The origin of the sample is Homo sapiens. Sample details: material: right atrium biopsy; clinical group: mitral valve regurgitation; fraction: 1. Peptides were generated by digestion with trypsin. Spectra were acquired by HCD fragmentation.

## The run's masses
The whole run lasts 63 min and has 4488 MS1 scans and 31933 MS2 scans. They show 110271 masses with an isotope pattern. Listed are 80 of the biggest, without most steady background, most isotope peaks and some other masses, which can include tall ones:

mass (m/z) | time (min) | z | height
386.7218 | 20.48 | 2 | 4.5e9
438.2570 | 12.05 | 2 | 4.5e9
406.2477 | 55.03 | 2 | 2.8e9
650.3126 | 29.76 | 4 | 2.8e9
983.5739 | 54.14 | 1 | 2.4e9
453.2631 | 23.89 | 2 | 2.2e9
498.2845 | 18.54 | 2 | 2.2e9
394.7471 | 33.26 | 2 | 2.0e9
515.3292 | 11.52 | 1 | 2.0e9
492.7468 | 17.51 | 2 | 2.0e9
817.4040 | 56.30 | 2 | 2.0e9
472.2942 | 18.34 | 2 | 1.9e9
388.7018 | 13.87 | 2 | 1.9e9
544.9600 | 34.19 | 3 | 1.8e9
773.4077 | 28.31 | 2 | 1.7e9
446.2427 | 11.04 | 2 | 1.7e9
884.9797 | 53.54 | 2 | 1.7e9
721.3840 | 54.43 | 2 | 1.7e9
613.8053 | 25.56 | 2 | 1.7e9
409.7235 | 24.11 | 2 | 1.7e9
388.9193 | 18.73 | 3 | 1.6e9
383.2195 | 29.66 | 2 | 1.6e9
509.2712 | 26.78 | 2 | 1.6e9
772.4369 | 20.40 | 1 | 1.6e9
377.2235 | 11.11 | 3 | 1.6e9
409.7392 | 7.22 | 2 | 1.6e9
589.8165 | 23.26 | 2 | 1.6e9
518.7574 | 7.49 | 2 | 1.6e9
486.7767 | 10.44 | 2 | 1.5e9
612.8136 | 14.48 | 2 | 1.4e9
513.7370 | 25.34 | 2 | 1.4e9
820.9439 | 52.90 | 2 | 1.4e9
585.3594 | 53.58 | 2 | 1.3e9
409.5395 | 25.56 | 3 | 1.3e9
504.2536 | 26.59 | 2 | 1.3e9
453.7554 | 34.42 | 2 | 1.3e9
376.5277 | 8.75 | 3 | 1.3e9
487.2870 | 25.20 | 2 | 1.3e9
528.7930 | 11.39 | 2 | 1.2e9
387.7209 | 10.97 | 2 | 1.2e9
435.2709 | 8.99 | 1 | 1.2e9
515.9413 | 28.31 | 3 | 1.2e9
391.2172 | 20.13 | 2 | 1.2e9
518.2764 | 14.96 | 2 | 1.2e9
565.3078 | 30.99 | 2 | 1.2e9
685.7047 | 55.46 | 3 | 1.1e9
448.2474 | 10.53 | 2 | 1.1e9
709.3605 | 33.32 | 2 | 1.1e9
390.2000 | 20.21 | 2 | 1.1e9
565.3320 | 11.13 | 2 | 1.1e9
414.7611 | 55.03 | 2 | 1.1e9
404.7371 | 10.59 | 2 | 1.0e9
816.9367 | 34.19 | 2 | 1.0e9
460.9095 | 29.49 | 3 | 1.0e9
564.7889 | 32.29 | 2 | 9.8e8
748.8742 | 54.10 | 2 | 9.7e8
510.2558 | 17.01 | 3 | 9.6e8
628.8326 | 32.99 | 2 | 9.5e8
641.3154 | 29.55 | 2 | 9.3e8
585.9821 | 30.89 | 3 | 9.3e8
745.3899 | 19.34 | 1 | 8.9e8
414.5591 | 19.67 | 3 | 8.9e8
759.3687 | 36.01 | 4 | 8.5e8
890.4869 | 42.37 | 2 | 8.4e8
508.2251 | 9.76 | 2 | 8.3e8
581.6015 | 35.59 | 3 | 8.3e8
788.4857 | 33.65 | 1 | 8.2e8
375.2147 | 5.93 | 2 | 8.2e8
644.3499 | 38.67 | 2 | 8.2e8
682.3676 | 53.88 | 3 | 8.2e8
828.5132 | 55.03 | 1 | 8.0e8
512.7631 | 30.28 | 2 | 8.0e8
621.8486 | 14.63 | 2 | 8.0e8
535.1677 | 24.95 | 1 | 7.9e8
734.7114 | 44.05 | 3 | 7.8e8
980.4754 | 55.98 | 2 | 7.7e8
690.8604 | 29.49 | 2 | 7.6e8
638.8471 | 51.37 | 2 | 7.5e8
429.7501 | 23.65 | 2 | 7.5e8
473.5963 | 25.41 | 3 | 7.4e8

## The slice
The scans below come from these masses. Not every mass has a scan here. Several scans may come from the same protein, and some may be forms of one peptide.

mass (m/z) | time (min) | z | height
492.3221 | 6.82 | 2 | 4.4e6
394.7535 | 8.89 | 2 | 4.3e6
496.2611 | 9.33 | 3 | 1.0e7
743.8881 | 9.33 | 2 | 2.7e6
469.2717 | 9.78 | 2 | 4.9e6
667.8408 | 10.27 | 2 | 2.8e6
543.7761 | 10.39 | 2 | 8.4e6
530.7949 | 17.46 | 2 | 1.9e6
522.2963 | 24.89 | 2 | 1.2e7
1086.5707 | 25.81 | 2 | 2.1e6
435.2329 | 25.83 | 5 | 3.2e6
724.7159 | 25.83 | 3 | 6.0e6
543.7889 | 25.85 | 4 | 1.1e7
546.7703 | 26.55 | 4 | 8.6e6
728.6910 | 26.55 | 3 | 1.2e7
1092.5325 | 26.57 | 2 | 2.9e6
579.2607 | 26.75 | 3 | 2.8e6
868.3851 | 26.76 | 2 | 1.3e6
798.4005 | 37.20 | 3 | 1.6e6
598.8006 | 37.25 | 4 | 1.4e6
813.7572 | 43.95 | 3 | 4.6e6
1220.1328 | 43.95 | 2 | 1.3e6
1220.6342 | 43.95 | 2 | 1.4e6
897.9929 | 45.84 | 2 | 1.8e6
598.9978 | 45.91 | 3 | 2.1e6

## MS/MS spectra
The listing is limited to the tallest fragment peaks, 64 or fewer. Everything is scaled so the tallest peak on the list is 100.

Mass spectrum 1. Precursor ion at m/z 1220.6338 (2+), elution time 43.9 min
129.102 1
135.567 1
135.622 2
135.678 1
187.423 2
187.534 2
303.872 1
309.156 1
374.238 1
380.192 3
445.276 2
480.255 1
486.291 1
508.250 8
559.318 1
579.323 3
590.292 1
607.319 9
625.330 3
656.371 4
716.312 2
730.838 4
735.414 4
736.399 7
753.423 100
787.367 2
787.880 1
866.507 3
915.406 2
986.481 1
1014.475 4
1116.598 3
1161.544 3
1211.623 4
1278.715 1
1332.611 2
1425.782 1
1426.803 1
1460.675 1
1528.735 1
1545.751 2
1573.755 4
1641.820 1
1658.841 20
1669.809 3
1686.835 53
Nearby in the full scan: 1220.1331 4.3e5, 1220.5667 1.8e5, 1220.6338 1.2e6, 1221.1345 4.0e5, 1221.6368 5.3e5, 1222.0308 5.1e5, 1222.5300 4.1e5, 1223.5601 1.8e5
Proposed sequence: RAAC(+57.02)QEAQVFGNQLIPPNAQVK as its M+1 isotope, probability 99%
Peaks accounted for: {"374.24": "y3", "445.28": "y4", "559.32": "y5", "656.37": "y6", "753.42": "y7", "866.51": "y8", "1278.72": "y12", "1425.78": "y13", "716.31": "b6", "915.41": "b8", "1014.48": "b9", "1161.54": "b10", "1332.61": "b12", "1460.68": "b13", "730.84": "b13²⁺", "1573.76": "b14", "1686.84": "b15", "129.10": "y1-H2O", "736.40": "y7-NH3", "1669.81": "b15-NH3", "986.48": "a9", "1545.75": "a14", "1658.84": "a15", "1211.62": "prec-NH3²⁺", "309.16": "int. PPN", "380.19": "int. PPNA", "508.25": "int. PPNAQ", "607.32": "int. PPNAQV"}

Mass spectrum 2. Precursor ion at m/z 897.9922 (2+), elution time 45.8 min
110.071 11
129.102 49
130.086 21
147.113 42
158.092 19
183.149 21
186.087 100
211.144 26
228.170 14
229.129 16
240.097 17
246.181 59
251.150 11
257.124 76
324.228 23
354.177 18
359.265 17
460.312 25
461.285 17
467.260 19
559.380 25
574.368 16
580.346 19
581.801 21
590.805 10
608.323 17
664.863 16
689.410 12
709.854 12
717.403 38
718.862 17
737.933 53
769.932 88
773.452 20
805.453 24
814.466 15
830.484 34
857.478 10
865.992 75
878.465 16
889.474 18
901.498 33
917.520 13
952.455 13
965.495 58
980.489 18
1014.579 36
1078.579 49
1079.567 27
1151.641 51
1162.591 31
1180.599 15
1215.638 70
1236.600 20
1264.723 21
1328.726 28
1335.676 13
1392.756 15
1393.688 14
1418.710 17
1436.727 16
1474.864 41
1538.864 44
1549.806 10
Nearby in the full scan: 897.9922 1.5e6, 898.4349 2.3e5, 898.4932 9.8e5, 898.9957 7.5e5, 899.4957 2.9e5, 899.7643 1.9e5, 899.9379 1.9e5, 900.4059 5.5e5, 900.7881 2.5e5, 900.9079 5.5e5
Proposed sequence: NAAPILHLSGM(+15.99)DVTIVK, probability 99%
Peaks accounted for: {"147.11": "y1", "246.18": "y2", "359.27": "y3", "460.31": "y4", "559.38": "y5", "878.47": "y8", "965.50": "y9", "1078.58": "y10", "1215.64": "y11", "608.32": "y11²⁺", "1328.73": "y12", "664.86": "y12²⁺", "1538.86": "y14", "769.93": "y14²⁺", "805.45": "y15²⁺", "186.09": "b2", "257.12": "b3", "354.18": "b4", "467.26": "b5", "580.35": "b6", "717.40": "b7", "830.48": "b8", "917.52": "b9", "1236.60": "b12", "1335.68": "b13", "1436.73": "b14", "718.86": "b14²⁺", "1549.81": "b15", "129.10": "y1-H2O", "130.09": "y1-NH3", "228.17": "y2-H2O", "814.47": "y8-CH4SO", "901.50": "y9-CH4SO", "1014.58": "y10-CH4SO", "1151.64": "y11-CH4SO", "1264.72": "y12-CH4SO", "1474.86": "y14-CH4SO", "737.93": "y14-CH4SO²⁺", "773.45": "y15-CH4SO²⁺", "240.10": "b3-NH3", "1418.71": "b14-H2O", "709.85": "b14-H2O²⁺", "158.09": "a2", "229.13": "a3", "689.41": "a7", "865.99": "prec-CH4SO²⁺", "889.47": "prec-NH3²⁺", "183.15": "int. PI-CO", "211.14": "int. PI", "251.15": "int. LH", "324.23": "int. PIL", "461.29": "int. PILH", "574.37": "int. PILHL", "110.07": "immonium H"}

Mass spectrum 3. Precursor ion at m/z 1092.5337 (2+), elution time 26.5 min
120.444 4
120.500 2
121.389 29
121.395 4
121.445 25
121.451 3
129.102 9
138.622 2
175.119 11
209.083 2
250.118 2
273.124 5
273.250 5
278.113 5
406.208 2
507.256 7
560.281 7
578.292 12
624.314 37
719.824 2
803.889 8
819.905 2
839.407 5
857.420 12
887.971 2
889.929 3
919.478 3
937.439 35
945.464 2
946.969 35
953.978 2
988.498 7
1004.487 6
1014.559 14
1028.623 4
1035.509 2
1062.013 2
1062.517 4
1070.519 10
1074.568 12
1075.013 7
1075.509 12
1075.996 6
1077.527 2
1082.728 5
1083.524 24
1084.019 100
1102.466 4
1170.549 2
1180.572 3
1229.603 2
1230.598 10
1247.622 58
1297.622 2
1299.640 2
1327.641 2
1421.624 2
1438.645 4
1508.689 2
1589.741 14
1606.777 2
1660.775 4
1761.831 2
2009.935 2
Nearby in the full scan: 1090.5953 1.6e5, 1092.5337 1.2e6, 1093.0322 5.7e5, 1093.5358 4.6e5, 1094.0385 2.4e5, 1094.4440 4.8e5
Proposed sequence: NYKTAPFDSRFPNQNQTR, probability 99%
Peaks accounted for: {"175.12": "y1", "857.42": "y7", "1004.49": "y8", "1247.62": "y10", "624.31": "y10²⁺", "1606.78": "y13", "803.89": "y13²⁺", "839.41": "y14²⁺", "889.93": "y15²⁺", "953.98": "y16²⁺", "1035.51": "y17²⁺", "278.11": "b2", "406.21": "b3", "507.26": "b4", "578.29": "b5", "937.44": "b8", "1180.57": "b10", "1327.64": "b11", "2009.94": "b17", "1229.60": "y10-H2O", "1230.60": "y10-NH3", "1589.74": "y13-NH3", "1660.78": "y14-NH3", "1761.83": "y15-NH3", "945.46": "y16-NH3²⁺", "560.28": "b5-H2O", "250.12": "a2", "1299.64": "a11", "1083.52": "prec-H2O²⁺", "1084.02": "prec-NH3²⁺"}

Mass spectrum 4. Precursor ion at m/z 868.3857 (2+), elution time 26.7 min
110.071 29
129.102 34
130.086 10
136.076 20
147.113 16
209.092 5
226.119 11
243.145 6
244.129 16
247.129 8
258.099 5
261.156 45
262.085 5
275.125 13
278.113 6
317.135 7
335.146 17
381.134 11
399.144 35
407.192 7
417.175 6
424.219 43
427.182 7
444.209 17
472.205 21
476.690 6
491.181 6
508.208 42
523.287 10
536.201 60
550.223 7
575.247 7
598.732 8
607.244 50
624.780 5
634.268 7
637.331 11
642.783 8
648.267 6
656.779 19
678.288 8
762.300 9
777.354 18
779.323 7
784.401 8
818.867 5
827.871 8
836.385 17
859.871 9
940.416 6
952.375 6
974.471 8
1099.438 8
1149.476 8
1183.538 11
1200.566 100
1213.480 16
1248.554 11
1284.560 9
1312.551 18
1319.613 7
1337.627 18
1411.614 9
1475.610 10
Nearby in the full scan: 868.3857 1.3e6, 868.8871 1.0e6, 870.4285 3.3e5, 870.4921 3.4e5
Proposed sequence: M(+15.99)NHHPEW(+3.99)FNVYNK, probability 90%
Peaks accounted for: {"147.11": "y1", "261.16": "y2", "424.22": "y3", "523.29": "y4", "637.33": "y5", "784.40": "y6", "974.47": "y7", "1200.57": "y9", "1337.63": "y10", "262.09": "b2", "399.14": "b3", "536.20": "b4", "762.30": "b6", "952.38": "b7", "476.69": "b7²⁺", "1099.44": "b8", "550.22": "b8²⁺", "1213.48": "b9", "607.24": "b9²⁺", "1312.55": "b10", "656.78": "b10²⁺", "1475.61": "b11", "129.10": "y1-H2O", "130.09": "y1-NH3", "243.15": "y2-H2O", "244.13": "y2-NH3", "407.19": "y3-NH3", "1183.54": "y9-NH3", "1319.61": "y10-H2O", "335.15": "b3-CH4SO", "381.13": "b3-H2O", "472.21": "b4-CH4SO", "598.73": "b9-NH3²⁺", "1248.55": "b10-CH4SO", "648.27": "b10-NH3²⁺", "1411.61": "b11-CH4SO", "508.21": "a4", "1284.56": "a10", "836.39": "prec-CH4SO²⁺", "859.87": "prec-NH3²⁺", "247.13": "int. HH-CO", "275.13": "int. HH", "278.11": "int. YN", "417.18": "int. PEW(+3.99)", "678.29": "int. PEW(+3.99)FN", "777.35": "int. PEW(+3.99)FNV", "110.07": "immonium H", "136.08": "immonium Y"}

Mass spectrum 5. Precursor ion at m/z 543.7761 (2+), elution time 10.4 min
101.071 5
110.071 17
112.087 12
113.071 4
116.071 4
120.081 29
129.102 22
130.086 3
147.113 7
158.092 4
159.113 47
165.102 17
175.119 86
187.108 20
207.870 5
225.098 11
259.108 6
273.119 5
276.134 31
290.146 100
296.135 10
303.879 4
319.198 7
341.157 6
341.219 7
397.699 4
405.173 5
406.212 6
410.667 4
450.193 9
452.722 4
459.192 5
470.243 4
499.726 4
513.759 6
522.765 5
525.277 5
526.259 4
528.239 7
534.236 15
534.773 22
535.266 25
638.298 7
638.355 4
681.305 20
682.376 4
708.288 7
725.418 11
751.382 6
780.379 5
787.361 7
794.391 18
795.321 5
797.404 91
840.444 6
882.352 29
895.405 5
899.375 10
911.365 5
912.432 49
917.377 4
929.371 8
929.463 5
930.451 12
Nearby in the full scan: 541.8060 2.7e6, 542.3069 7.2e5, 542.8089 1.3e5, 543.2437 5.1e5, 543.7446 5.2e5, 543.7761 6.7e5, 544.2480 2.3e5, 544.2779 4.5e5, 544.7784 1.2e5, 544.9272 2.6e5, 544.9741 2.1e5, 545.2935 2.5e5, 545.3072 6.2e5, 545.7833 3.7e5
Proposed sequence: FQIHRDDR, probability 95%
Peaks accounted for: {"175.12": "y1", "290.15": "y2", "405.17": "y3", "406.21": "y6²⁺", "470.24": "y7²⁺", "276.13": "b2", "682.38": "b5", "797.40": "b6", "912.43": "b7", "158.09": "y1-NH3", "273.12": "y2-NH3", "681.31": "y5-NH3", "341.16": "y5-NH3²⁺", "794.39": "y6-NH3", "397.70": "y6-NH3²⁺", "259.11": "b2-NH3", "780.38": "b6-NH3", "895.41": "b7-NH3", "534.77": "prec-H2O²⁺", "535.27": "prec-NH3²⁺", "101.07": "immonium Q", "110.07": "immonium H", "112.09": "immonium R-NH3", "120.08": "immonium F"}

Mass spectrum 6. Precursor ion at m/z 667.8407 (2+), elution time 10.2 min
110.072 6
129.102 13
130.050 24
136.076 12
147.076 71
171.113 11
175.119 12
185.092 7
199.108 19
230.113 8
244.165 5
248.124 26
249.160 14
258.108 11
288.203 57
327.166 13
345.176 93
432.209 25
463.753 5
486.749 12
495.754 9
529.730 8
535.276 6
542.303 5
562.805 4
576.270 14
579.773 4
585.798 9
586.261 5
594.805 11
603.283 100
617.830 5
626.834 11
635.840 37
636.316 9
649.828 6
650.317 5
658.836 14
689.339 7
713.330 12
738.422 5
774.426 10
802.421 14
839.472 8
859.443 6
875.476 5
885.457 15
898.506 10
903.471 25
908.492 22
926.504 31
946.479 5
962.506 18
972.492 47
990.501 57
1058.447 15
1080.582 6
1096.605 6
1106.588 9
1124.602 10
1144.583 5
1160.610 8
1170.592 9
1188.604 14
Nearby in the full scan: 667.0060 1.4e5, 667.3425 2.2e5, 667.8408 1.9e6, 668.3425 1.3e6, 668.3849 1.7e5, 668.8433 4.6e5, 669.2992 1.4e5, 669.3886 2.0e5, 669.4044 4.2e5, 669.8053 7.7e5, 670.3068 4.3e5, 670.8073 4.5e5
Proposed sequence: KREQM(+15.99)LTSPTQ, probability 99%
Peaks accounted for: {"147.08": "y1", "248.12": "y2", "345.18": "y3", "432.21": "y4", "542.30": "b4", "689.34": "b5", "802.42": "b6", "903.47": "b7", "990.50": "b8", "495.75": "b8²⁺", "1188.60": "b10", "594.81": "b10²⁺", "130.05": "y1-NH3", "230.11": "y2-H2O", "327.17": "y3-H2O", "738.42": "b6-CH4SO", "839.47": "b7-CH4SO", "885.46": "b7-H2O", "926.50": "b8-CH4SO", "972.49": "b8-H2O", "486.75": "b8-H2O²⁺", "535.28": "b9-H2O²⁺", "1124.60": "b10-CH4SO", "1170.59": "b10-H2O", "585.80": "b10-H2O²⁺", "774.43": "a6", "875.48": "a7", "962.51": "a8", "1160.61": "a10", "635.84": "prec-CH4SO²⁺", "658.84": "prec-H2O²⁺", "171.11": "int. PT-CO", "185.09": "int. SP", "199.11": "int. PT", "258.11": "int. EQ"}

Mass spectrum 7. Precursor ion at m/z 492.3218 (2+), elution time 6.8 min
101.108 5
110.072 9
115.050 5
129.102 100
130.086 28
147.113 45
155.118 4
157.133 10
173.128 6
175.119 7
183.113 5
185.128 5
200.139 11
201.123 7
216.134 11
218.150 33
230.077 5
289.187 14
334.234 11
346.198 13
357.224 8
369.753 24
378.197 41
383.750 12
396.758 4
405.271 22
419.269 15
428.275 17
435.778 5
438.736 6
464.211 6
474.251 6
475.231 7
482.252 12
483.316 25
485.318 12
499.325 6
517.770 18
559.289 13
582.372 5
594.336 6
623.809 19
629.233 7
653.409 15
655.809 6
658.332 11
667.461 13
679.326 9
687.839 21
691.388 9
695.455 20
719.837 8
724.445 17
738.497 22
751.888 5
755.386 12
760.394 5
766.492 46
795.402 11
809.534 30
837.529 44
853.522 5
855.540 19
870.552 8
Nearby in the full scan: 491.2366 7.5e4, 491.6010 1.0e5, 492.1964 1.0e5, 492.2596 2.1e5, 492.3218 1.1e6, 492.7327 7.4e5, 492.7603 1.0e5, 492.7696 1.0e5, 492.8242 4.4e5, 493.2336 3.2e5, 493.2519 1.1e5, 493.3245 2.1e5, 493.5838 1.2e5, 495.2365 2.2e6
Proposed sequence: ISRKPLAAK, probability 99%
Peaks accounted for: {"147.11": "y1", "218.15": "y2", "289.19": "y3", "499.33": "y5", "870.55": "y8", "435.78": "y8²⁺", "201.12": "b2", "357.22": "b3", "485.32": "b4", "582.37": "b5", "695.46": "b6", "766.49": "b7", "383.75": "b7²⁺", "837.53": "b8", "419.27": "b8²⁺", "129.10": "y1-H2O", "130.09": "y1-NH3", "200.14": "y2-H2O", "853.52": "y8-NH3", "183.11": "b2-H2O", "173.13": "a2", "667.46": "a6", "738.50": "a7", "809.53": "a8", "483.32": "prec-H2O²⁺", "101.11": "immonium K"}

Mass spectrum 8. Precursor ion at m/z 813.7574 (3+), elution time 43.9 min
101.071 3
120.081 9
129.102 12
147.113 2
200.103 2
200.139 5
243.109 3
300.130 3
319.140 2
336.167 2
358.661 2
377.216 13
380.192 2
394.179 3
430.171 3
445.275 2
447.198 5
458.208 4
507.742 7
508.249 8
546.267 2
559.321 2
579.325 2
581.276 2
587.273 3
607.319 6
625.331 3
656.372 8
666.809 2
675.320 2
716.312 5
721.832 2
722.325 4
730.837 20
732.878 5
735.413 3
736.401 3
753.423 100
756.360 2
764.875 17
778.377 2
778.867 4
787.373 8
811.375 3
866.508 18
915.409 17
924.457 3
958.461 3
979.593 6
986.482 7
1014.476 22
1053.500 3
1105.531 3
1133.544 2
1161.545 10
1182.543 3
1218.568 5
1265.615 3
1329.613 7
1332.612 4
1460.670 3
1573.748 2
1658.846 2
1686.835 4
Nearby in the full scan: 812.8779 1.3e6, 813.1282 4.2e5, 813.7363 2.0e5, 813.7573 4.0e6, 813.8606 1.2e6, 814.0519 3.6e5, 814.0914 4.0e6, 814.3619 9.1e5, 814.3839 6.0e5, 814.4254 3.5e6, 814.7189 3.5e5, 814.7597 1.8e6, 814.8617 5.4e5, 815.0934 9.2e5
Proposed sequence: RAAC(+57.02)QEAQVFGNQLIPPNAQVK, probability 99%
Peaks accounted for: {"147.11": "y1", "445.28": "y4", "559.32": "y5", "656.37": "y6", "753.42": "y7", "377.22": "y7²⁺", "866.51": "y8", "979.59": "y9", "587.27": "b5", "716.31": "b6", "358.66": "b6²⁺", "394.18": "b7²⁺", "915.41": "b8", "458.21": "b8²⁺", "1014.48": "b9", "507.74": "b9²⁺", "1161.55": "b10", "581.28": "b10²⁺", "1218.57": "b11", "1332.61": "b12", "666.81": "b12²⁺", "1460.67": "b13", "730.84": "b13²⁺", "1573.75": "b14", "787.37": "b14²⁺", "1686.84": "b15", "129.10": "y1-H2O", "736.40": "y7-NH3", "721.83": "b13-H2O²⁺", "722.33": "b13-NH3²⁺", "778.38": "b14-H2O²⁺", "778.87": "b14-NH3²⁺", "986.48": "a9", "1133.54": "a10", "1658.85": "a15", "200.10": "int. AQ", "243.11": "int. NQ", "300.13": "int. GNQ", "319.14": "int. FGN", "380.19": "int. PPNA", "447.20": "int. FGNQ", "508.25": "int. PPNAQ", "607.32": "int. PPNAQV", "101.07": "immonium Q", "120.08": "immonium F"}

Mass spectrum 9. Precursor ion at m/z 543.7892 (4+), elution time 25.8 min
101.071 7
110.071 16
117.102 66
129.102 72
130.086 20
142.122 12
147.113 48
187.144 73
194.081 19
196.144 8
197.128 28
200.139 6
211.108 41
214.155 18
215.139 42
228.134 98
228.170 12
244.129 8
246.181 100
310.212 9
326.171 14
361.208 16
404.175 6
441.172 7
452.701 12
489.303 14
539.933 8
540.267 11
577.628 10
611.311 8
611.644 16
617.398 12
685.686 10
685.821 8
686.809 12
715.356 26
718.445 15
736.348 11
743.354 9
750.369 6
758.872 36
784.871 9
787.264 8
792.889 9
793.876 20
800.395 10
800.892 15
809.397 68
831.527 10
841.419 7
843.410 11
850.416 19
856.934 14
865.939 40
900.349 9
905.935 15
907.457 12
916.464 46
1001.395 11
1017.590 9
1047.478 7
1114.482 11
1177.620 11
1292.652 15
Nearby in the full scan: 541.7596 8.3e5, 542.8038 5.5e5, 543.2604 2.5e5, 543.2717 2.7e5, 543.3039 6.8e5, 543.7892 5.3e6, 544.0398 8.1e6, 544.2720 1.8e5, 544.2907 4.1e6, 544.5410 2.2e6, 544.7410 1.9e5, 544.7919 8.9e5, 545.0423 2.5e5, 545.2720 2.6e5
Proposed sequence: VQITLTSHDC(+57.02)GELTKKDVK, probability 99%
Peaks accounted for: {"147.11": "y1", "246.18": "y2", "361.21": "y3", "489.30": "y4", "617.40": "y5", "718.45": "y6", "831.53": "y7", "1017.59": "y9", "1177.62": "y10", "1292.65": "y11", "715.36": "y12²⁺", "758.87": "y13²⁺", "809.40": "y14²⁺", "539.93": "y14³⁺", "865.94": "y15²⁺", "577.63": "y15³⁺", "916.46": "y16²⁺", "611.31": "y16³⁺", "228.13": "b2", "129.10": "y1-H2O", "130.09": "y1-NH3", "228.17": "y2-H2O", "800.40": "y14-H2O²⁺", "856.93": "y15-H2O²⁺", "907.46": "y16-H2O²⁺", "211.11": "b2-NH3", "200.14": "a2", "187.14": "int. IT-CO", "197.13": "int. IT-H2O", "215.14": "int. IT", "244.13": "int. KD", "441.17": "int. TSHD", "101.07": "immonium Q", "110.07": "immonium H", "540.27": "y14³⁺ M+1", "611.64": "y16³⁺ M+1", "800.89": "y14-H2O²⁺ M+1"}

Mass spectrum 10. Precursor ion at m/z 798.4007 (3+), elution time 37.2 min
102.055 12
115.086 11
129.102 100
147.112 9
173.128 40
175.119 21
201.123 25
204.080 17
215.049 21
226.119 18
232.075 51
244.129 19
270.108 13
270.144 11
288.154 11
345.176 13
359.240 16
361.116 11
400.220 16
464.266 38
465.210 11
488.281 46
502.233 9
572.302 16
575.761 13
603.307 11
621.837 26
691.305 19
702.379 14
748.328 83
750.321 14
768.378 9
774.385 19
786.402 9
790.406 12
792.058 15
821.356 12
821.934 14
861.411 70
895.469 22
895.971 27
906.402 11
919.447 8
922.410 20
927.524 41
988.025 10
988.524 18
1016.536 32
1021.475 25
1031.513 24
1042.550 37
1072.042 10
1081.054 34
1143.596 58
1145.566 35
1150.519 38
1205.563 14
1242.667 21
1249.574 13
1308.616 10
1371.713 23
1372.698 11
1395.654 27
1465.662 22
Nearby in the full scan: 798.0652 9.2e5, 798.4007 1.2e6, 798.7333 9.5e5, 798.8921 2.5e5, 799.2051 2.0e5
Proposed sequence: AC(+57.02)EGGKFATVEVTDKPVDEALR as its M+1 isotope, probability 99%
Peaks accounted for: {"175.12": "y1", "359.24": "y3", "488.28": "y4", "603.31": "y5", "702.38": "y6", "400.22": "y7²⁺", "927.52": "y8", "464.27": "y8²⁺", "1042.55": "y9", "1143.60": "y10", "572.30": "y10²⁺", "1242.67": "y11", "621.84": "y11²⁺", "1371.71": "y12", "821.93": "y15²⁺", "895.47": "y16²⁺", "988.03": "y18²⁺", "1016.54": "y19²⁺", "1081.05": "y20²⁺", "774.39": "y21³⁺", "232.08": "b2", "361.12": "b3", "750.32": "b7", "821.36": "b8", "922.41": "b9", "1021.48": "b10", "1150.52": "b11", "575.76": "b11²⁺", "1249.57": "b12", "1465.66": "b14", "1072.04": "y20-H2O²⁺", "502.23": "b10-H2O²⁺", "204.08": "a2", "792.06": "prec-H2O³⁺", "173.13": "int. TV-CO", "201.12": "int. TV", "244.13": "int. DK", "345.18": "int. TDK", "102.06": "immonium E", "895.97": "y16²⁺ M+1", "988.52": "y18²⁺ M+1"}

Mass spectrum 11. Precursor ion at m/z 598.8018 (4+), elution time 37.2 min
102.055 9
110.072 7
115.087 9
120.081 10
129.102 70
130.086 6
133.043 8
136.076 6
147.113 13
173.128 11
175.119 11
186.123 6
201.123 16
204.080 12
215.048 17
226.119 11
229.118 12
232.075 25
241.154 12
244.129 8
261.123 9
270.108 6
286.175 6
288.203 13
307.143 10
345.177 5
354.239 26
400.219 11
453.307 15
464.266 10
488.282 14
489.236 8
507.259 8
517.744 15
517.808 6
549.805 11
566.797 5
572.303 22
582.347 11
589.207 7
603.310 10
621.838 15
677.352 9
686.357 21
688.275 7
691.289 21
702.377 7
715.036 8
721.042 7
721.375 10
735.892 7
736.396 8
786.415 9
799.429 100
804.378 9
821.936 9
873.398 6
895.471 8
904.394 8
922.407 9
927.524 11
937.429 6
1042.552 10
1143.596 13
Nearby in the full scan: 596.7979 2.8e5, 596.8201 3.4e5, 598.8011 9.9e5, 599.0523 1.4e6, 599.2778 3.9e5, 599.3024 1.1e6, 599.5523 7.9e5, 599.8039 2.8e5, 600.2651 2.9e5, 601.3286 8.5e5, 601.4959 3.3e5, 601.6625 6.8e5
Proposed sequence: AC(+57.02)EGGKFATVEVTDKPVDEALR, probability 99%
Peaks accounted for: {"175.12": "y1", "288.20": "y2", "488.28": "y4", "603.31": "y5", "702.38": "y6", "799.43": "y7", "400.22": "y7²⁺", "927.52": "y8", "464.27": "y8²⁺", "1042.55": "y9", "1143.60": "y10", "572.30": "y10²⁺", "621.84": "y11²⁺", "686.36": "y12²⁺", "735.89": "y13²⁺", "786.42": "y14²⁺", "821.94": "y15²⁺", "895.47": "y16²⁺", "721.04": "y20³⁺", "232.08": "b2", "922.41": "b9", "677.35": "y12-H2O²⁺", "904.39": "b9-H2O", "204.08": "a2", "173.13": "int. TV-CO", "186.12": "int. GK", "201.12": "int. TV", "229.12": "int. VE", "244.13": "int. DK", "345.18": "int. TDK", "102.06": "immonium E", "120.08": "immonium F", "133.04": "immonium C(cam)", "721.38": "y20³⁺ M+1", "736.40": "y13²⁺ M+1"}

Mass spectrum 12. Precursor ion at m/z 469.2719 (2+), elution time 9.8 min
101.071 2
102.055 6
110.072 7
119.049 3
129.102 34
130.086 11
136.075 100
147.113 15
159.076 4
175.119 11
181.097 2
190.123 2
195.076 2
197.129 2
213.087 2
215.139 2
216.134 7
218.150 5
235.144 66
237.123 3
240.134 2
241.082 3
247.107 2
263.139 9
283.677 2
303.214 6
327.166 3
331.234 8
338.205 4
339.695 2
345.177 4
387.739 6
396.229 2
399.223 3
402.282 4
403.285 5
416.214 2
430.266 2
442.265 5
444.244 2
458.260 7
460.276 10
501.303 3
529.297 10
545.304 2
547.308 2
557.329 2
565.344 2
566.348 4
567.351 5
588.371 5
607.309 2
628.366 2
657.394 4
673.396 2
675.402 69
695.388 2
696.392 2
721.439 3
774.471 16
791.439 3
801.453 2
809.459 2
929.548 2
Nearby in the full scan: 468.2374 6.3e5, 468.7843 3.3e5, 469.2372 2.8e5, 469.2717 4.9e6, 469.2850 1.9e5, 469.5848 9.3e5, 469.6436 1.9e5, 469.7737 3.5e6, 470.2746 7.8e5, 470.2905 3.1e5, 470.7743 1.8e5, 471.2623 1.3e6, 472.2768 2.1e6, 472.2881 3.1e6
Proposed sequence: YVSKELAK, probability 99%
Peaks accounted for: {"147.11": "y1", "218.15": "y2", "331.23": "y3", "460.28": "y4", "588.37": "y5", "675.40": "y6", "338.21": "y6²⁺", "774.47": "y7", "387.74": "y7²⁺", "263.14": "b2", "607.31": "b5", "129.10": "y1-H2O", "130.09": "y1-NH3", "442.27": "y4-H2O", "657.39": "y6-H2O", "235.14": "a2", "216.13": "int. SK", "327.17": "int. SKE-H2O", "345.18": "int. SKE", "444.24": "int. VSKE", "458.26": "int. SKEL", "102.06": "immonium E", "136.08": "immonium Y"}

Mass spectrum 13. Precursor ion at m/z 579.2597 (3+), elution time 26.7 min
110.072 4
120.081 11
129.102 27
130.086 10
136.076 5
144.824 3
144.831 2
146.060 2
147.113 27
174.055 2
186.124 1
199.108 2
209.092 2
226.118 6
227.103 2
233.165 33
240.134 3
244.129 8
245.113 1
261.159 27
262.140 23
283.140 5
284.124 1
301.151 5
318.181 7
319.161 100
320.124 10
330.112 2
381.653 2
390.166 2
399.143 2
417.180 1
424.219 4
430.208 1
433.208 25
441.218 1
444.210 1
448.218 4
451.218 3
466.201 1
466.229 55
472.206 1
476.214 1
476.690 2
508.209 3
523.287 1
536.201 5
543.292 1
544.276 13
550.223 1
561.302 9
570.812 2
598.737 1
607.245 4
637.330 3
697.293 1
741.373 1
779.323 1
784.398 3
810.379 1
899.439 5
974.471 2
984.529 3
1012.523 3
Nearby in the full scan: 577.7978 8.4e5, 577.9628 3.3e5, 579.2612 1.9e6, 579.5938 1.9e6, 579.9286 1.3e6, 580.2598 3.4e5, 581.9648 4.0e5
Same neutral mass as scan 4, at another charge and at about the same time. Recurring here: scan 4's b8²⁺, b9²⁺, y1, y3, y4, y5, y6 and y7.
Proposed sequence: M(+15.99)NHHPEW(+3.99)FNVYNK, probability 85%
Peaks accounted for: {"147.11": "y1", "424.22": "y3", "523.29": "y4", "637.33": "y5", "784.40": "y6", "974.47": "y7", "399.14": "b3", "536.20": "b4", "381.65": "b6²⁺", "476.69": "b7²⁺", "550.22": "b8²⁺", "607.25": "b9²⁺", "129.10": "y1-H2O", "130.09": "y1-NH3", "244.13": "y2-NH3", "472.21": "b4-CH4SO", "598.74": "b9-NH3²⁺", "508.21": "a4", "110.07": "immonium H", "120.08": "immonium F", "136.08": "immonium Y"}

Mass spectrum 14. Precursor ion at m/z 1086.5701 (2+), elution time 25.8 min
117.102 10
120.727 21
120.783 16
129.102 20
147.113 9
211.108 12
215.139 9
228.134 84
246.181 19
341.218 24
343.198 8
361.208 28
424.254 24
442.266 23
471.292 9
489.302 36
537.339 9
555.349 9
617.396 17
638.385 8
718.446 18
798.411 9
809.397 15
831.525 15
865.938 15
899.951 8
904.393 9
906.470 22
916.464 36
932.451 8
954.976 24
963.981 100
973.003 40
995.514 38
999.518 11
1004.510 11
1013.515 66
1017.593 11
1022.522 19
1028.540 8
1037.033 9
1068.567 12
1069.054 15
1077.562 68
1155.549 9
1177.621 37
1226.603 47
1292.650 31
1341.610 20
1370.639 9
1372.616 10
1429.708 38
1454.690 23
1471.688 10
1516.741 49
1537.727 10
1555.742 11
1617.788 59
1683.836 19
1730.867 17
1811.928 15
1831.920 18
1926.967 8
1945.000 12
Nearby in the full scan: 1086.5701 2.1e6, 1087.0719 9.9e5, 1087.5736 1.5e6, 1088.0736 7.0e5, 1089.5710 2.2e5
The same neutral mass as scan 9, in a different charge state and at about the same time. Recurring here: that scan's y6, y7, y9, y10, y11, y14²⁺, y15²⁺ and y16²⁺.
Proposed sequence: VQITLTSHDC(+57.02)GELTKKDVK, probability 99%
Peaks accounted for: {"147.11": "y1", "246.18": "y2", "361.21": "y3", "489.30": "y4", "617.40": "y5", "718.45": "y6", "831.53": "y7", "1017.59": "y9", "1177.62": "y10", "1292.65": "y11", "1429.71": "y12", "1516.74": "y13", "1617.79": "y14", "809.40": "y14²⁺", "1730.87": "y15", "865.94": "y15²⁺", "1831.92": "y16", "916.46": "y16²⁺", "1945.00": "y17", "973.00": "y17²⁺", "1037.03": "y18²⁺", "228.13": "b2", "341.22": "b3", "442.27": "b4", "555.35": "b5", "995.51": "b9", "1155.55": "b10", "1341.61": "b12", "1454.69": "b13", "1555.74": "b14", "1683.84": "b15", "1811.93": "b16", "906.47": "b16²⁺", "1926.97": "b17", "963.98": "b17²⁺", "1013.52": "b18²⁺", "129.10": "y1-H2O", "343.20": "y3-H2O", "471.29": "y4-H2O", "211.11": "b2-NH3", "424.25": "b4-H2O", "537.34": "b5-H2O", "638.39": "b6-H2O", "1537.73": "b14-H2O", "954.98": "b17-H2O²⁺", "1004.51": "b18-H2O²⁺", "1077.56": "prec-H2O²⁺", "215.14": "int. IT"}

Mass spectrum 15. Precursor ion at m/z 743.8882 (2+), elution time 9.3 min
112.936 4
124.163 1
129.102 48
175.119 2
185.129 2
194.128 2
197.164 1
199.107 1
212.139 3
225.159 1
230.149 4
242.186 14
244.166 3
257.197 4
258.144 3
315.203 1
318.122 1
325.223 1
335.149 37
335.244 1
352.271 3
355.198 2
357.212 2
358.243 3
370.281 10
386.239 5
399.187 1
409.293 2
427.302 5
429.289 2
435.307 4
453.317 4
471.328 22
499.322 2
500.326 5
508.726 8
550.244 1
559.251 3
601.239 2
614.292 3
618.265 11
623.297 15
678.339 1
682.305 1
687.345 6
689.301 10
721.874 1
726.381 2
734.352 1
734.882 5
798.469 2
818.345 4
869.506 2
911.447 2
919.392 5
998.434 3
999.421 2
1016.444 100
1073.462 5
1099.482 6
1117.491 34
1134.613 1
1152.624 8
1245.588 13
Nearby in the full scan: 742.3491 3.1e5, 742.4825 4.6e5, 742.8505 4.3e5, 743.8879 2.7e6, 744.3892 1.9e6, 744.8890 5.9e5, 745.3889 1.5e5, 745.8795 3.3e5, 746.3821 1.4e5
Proposed sequence: LKKTPTEAPADC(+57.02)R, probability 99%
Peaks accounted for: {"175.12": "y1", "335.15": "y2", "618.27": "y5", "689.30": "y6", "818.35": "y7", "919.39": "y8", "1016.44": "y9", "508.73": "y9²⁺", "1117.49": "y10", "559.25": "y10²⁺", "1245.59": "y11", "623.30": "y11²⁺", "687.35": "y12²⁺", "242.19": "b2", "370.28": "b3", "471.33": "b4", "798.47": "b7", "869.51": "b8", "1152.62": "b11", "318.12": "y2-NH3", "601.24": "y5-NH3", "998.43": "y9-H2O", "999.42": "y9-NH3", "1099.48": "y10-H2O", "550.24": "y10-H2O²⁺", "614.29": "y11-H2O²⁺", "678.34": "y12-H2O²⁺", "225.16": "b2-NH3", "352.27": "b3-H2O", "453.32": "b4-H2O", "1134.61": "b11-H2O", "734.88": "prec-H2O²⁺", "199.11": "int. TP", "212.14": "int. KT-H2O", "230.15": "int. KT", "257.20": "int. KK", "358.24": "int. KKT", "399.19": "int. PTEA"}

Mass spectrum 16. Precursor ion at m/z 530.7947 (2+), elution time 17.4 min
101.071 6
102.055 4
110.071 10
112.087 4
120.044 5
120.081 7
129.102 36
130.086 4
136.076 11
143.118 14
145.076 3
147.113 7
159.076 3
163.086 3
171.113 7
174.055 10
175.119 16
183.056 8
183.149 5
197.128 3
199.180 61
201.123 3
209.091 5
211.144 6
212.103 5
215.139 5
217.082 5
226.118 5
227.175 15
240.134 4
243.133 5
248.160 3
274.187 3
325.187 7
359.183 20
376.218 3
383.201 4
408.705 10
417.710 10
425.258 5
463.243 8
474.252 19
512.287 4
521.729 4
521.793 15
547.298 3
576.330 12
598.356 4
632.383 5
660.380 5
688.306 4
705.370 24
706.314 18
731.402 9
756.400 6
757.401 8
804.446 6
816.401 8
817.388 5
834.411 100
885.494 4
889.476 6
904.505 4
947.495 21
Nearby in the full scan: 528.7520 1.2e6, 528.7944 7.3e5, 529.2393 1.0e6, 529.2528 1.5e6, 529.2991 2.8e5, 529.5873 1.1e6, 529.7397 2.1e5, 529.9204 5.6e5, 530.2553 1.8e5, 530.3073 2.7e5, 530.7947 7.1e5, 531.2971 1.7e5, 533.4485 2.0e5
Proposed sequence: IIEEIC(+57.02)RK, probability 99%
Peaks accounted for: {"147.11": "y1", "463.24": "y3", "576.33": "y4", "705.37": "y5", "834.41": "y6", "417.71": "y6²⁺", "947.50": "y7", "474.25": "y7²⁺", "227.18": "b2", "129.10": "y1-H2O", "130.09": "y1-NH3", "816.40": "y6-H2O", "817.39": "y6-NH3", "408.71": "y6-H2O²⁺", "199.18": "a2", "521.79": "prec-H2O²⁺", "215.14": "int. IE-CO", "243.13": "int. IE", "102.06": "immonium E", "112.09": "immonium R-NH3"}

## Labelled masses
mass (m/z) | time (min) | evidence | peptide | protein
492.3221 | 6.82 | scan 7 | ISRKPLAAK | RSU1
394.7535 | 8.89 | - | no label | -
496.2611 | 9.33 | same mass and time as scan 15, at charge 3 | LKKTPTEAPADC(+57.02)R | HUWE1
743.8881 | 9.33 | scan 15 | LKKTPTEAPADC(+57.02)R | HUWE1
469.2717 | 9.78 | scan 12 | YVSKELAK | EIF5
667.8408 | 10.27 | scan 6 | KREQM(+15.99)LTSPTQ | AGK
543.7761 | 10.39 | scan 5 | FQIHRDDR | HUWE1
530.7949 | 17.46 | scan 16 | IIEEIC(+57.02)RK | UBR3
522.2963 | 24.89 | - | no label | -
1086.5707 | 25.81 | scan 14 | VQITLTSHDC(+57.02)GELTKKDVK | PCBD2
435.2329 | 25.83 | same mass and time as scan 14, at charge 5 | VQITLTSHDC(+57.02)GELTKKDVK | PCBD2
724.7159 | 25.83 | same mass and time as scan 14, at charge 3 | VQITLTSHDC(+57.02)GELTKKDVK | PCBD2
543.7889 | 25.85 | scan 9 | VQITLTSHDC(+57.02)GELTKKDVK | PCBD2
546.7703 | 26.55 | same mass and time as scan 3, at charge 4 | NYKTAPFDSRFPNQNQTR | COX6B1
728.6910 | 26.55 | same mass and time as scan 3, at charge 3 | NYKTAPFDSRFPNQNQTR | COX6B1
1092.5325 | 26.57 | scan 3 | NYKTAPFDSRFPNQNQTR | COX6B1
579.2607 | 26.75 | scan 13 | M(+15.99)NHHPEW(+3.99)FNVYNK | PCBD2
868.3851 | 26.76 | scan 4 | M(+15.99)NHHPEW(+3.99)FNVYNK | PCBD2
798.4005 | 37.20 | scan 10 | AC(+57.02)EGGKFATVEVTDKPVDEALR as its M+1 isotope | HEBP1
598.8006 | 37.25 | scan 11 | AC(+57.02)EGGKFATVEVTDKPVDEALR | HEBP1
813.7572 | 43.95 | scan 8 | RAAC(+57.02)QEAQVFGNQLIPPNAQVK | AGK
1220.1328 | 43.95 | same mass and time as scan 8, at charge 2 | RAAC(+57.02)QEAQVFGNQLIPPNAQVK | AGK
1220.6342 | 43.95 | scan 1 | RAAC(+57.02)QEAQVFGNQLIPPNAQVK as its M+1 isotope | AGK
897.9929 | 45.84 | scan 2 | NAAPILHLSGM(+15.99)DVTIVK | AGK
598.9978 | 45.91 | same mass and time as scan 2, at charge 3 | NAAPILHLSGM(+15.99)DVTIVK | AGK

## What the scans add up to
- Scans 1, 2, 6 and 8: 3 peptides of Acylglycerol kinase, mitochondrial (AGK, Q53H12). These scans cover residues 40-61, 83-99 and 412-422 of its 422 residues.
- Scans 4, 9, 13 and 14: 2 peptides of Pterin-4-alpha-carbinolamine dehydratase 2 (PCBD2, Q9H0N5). These scans cover residues 87-118 of its 130 residues.
- Scans 5 and 15: 2 peptides of E3 ubiquitin-protein ligase HUWE1 (HUWE1, Q7Z6Z7). These scans cover residues 8-20 and 4323-4330 of its 4374 residues.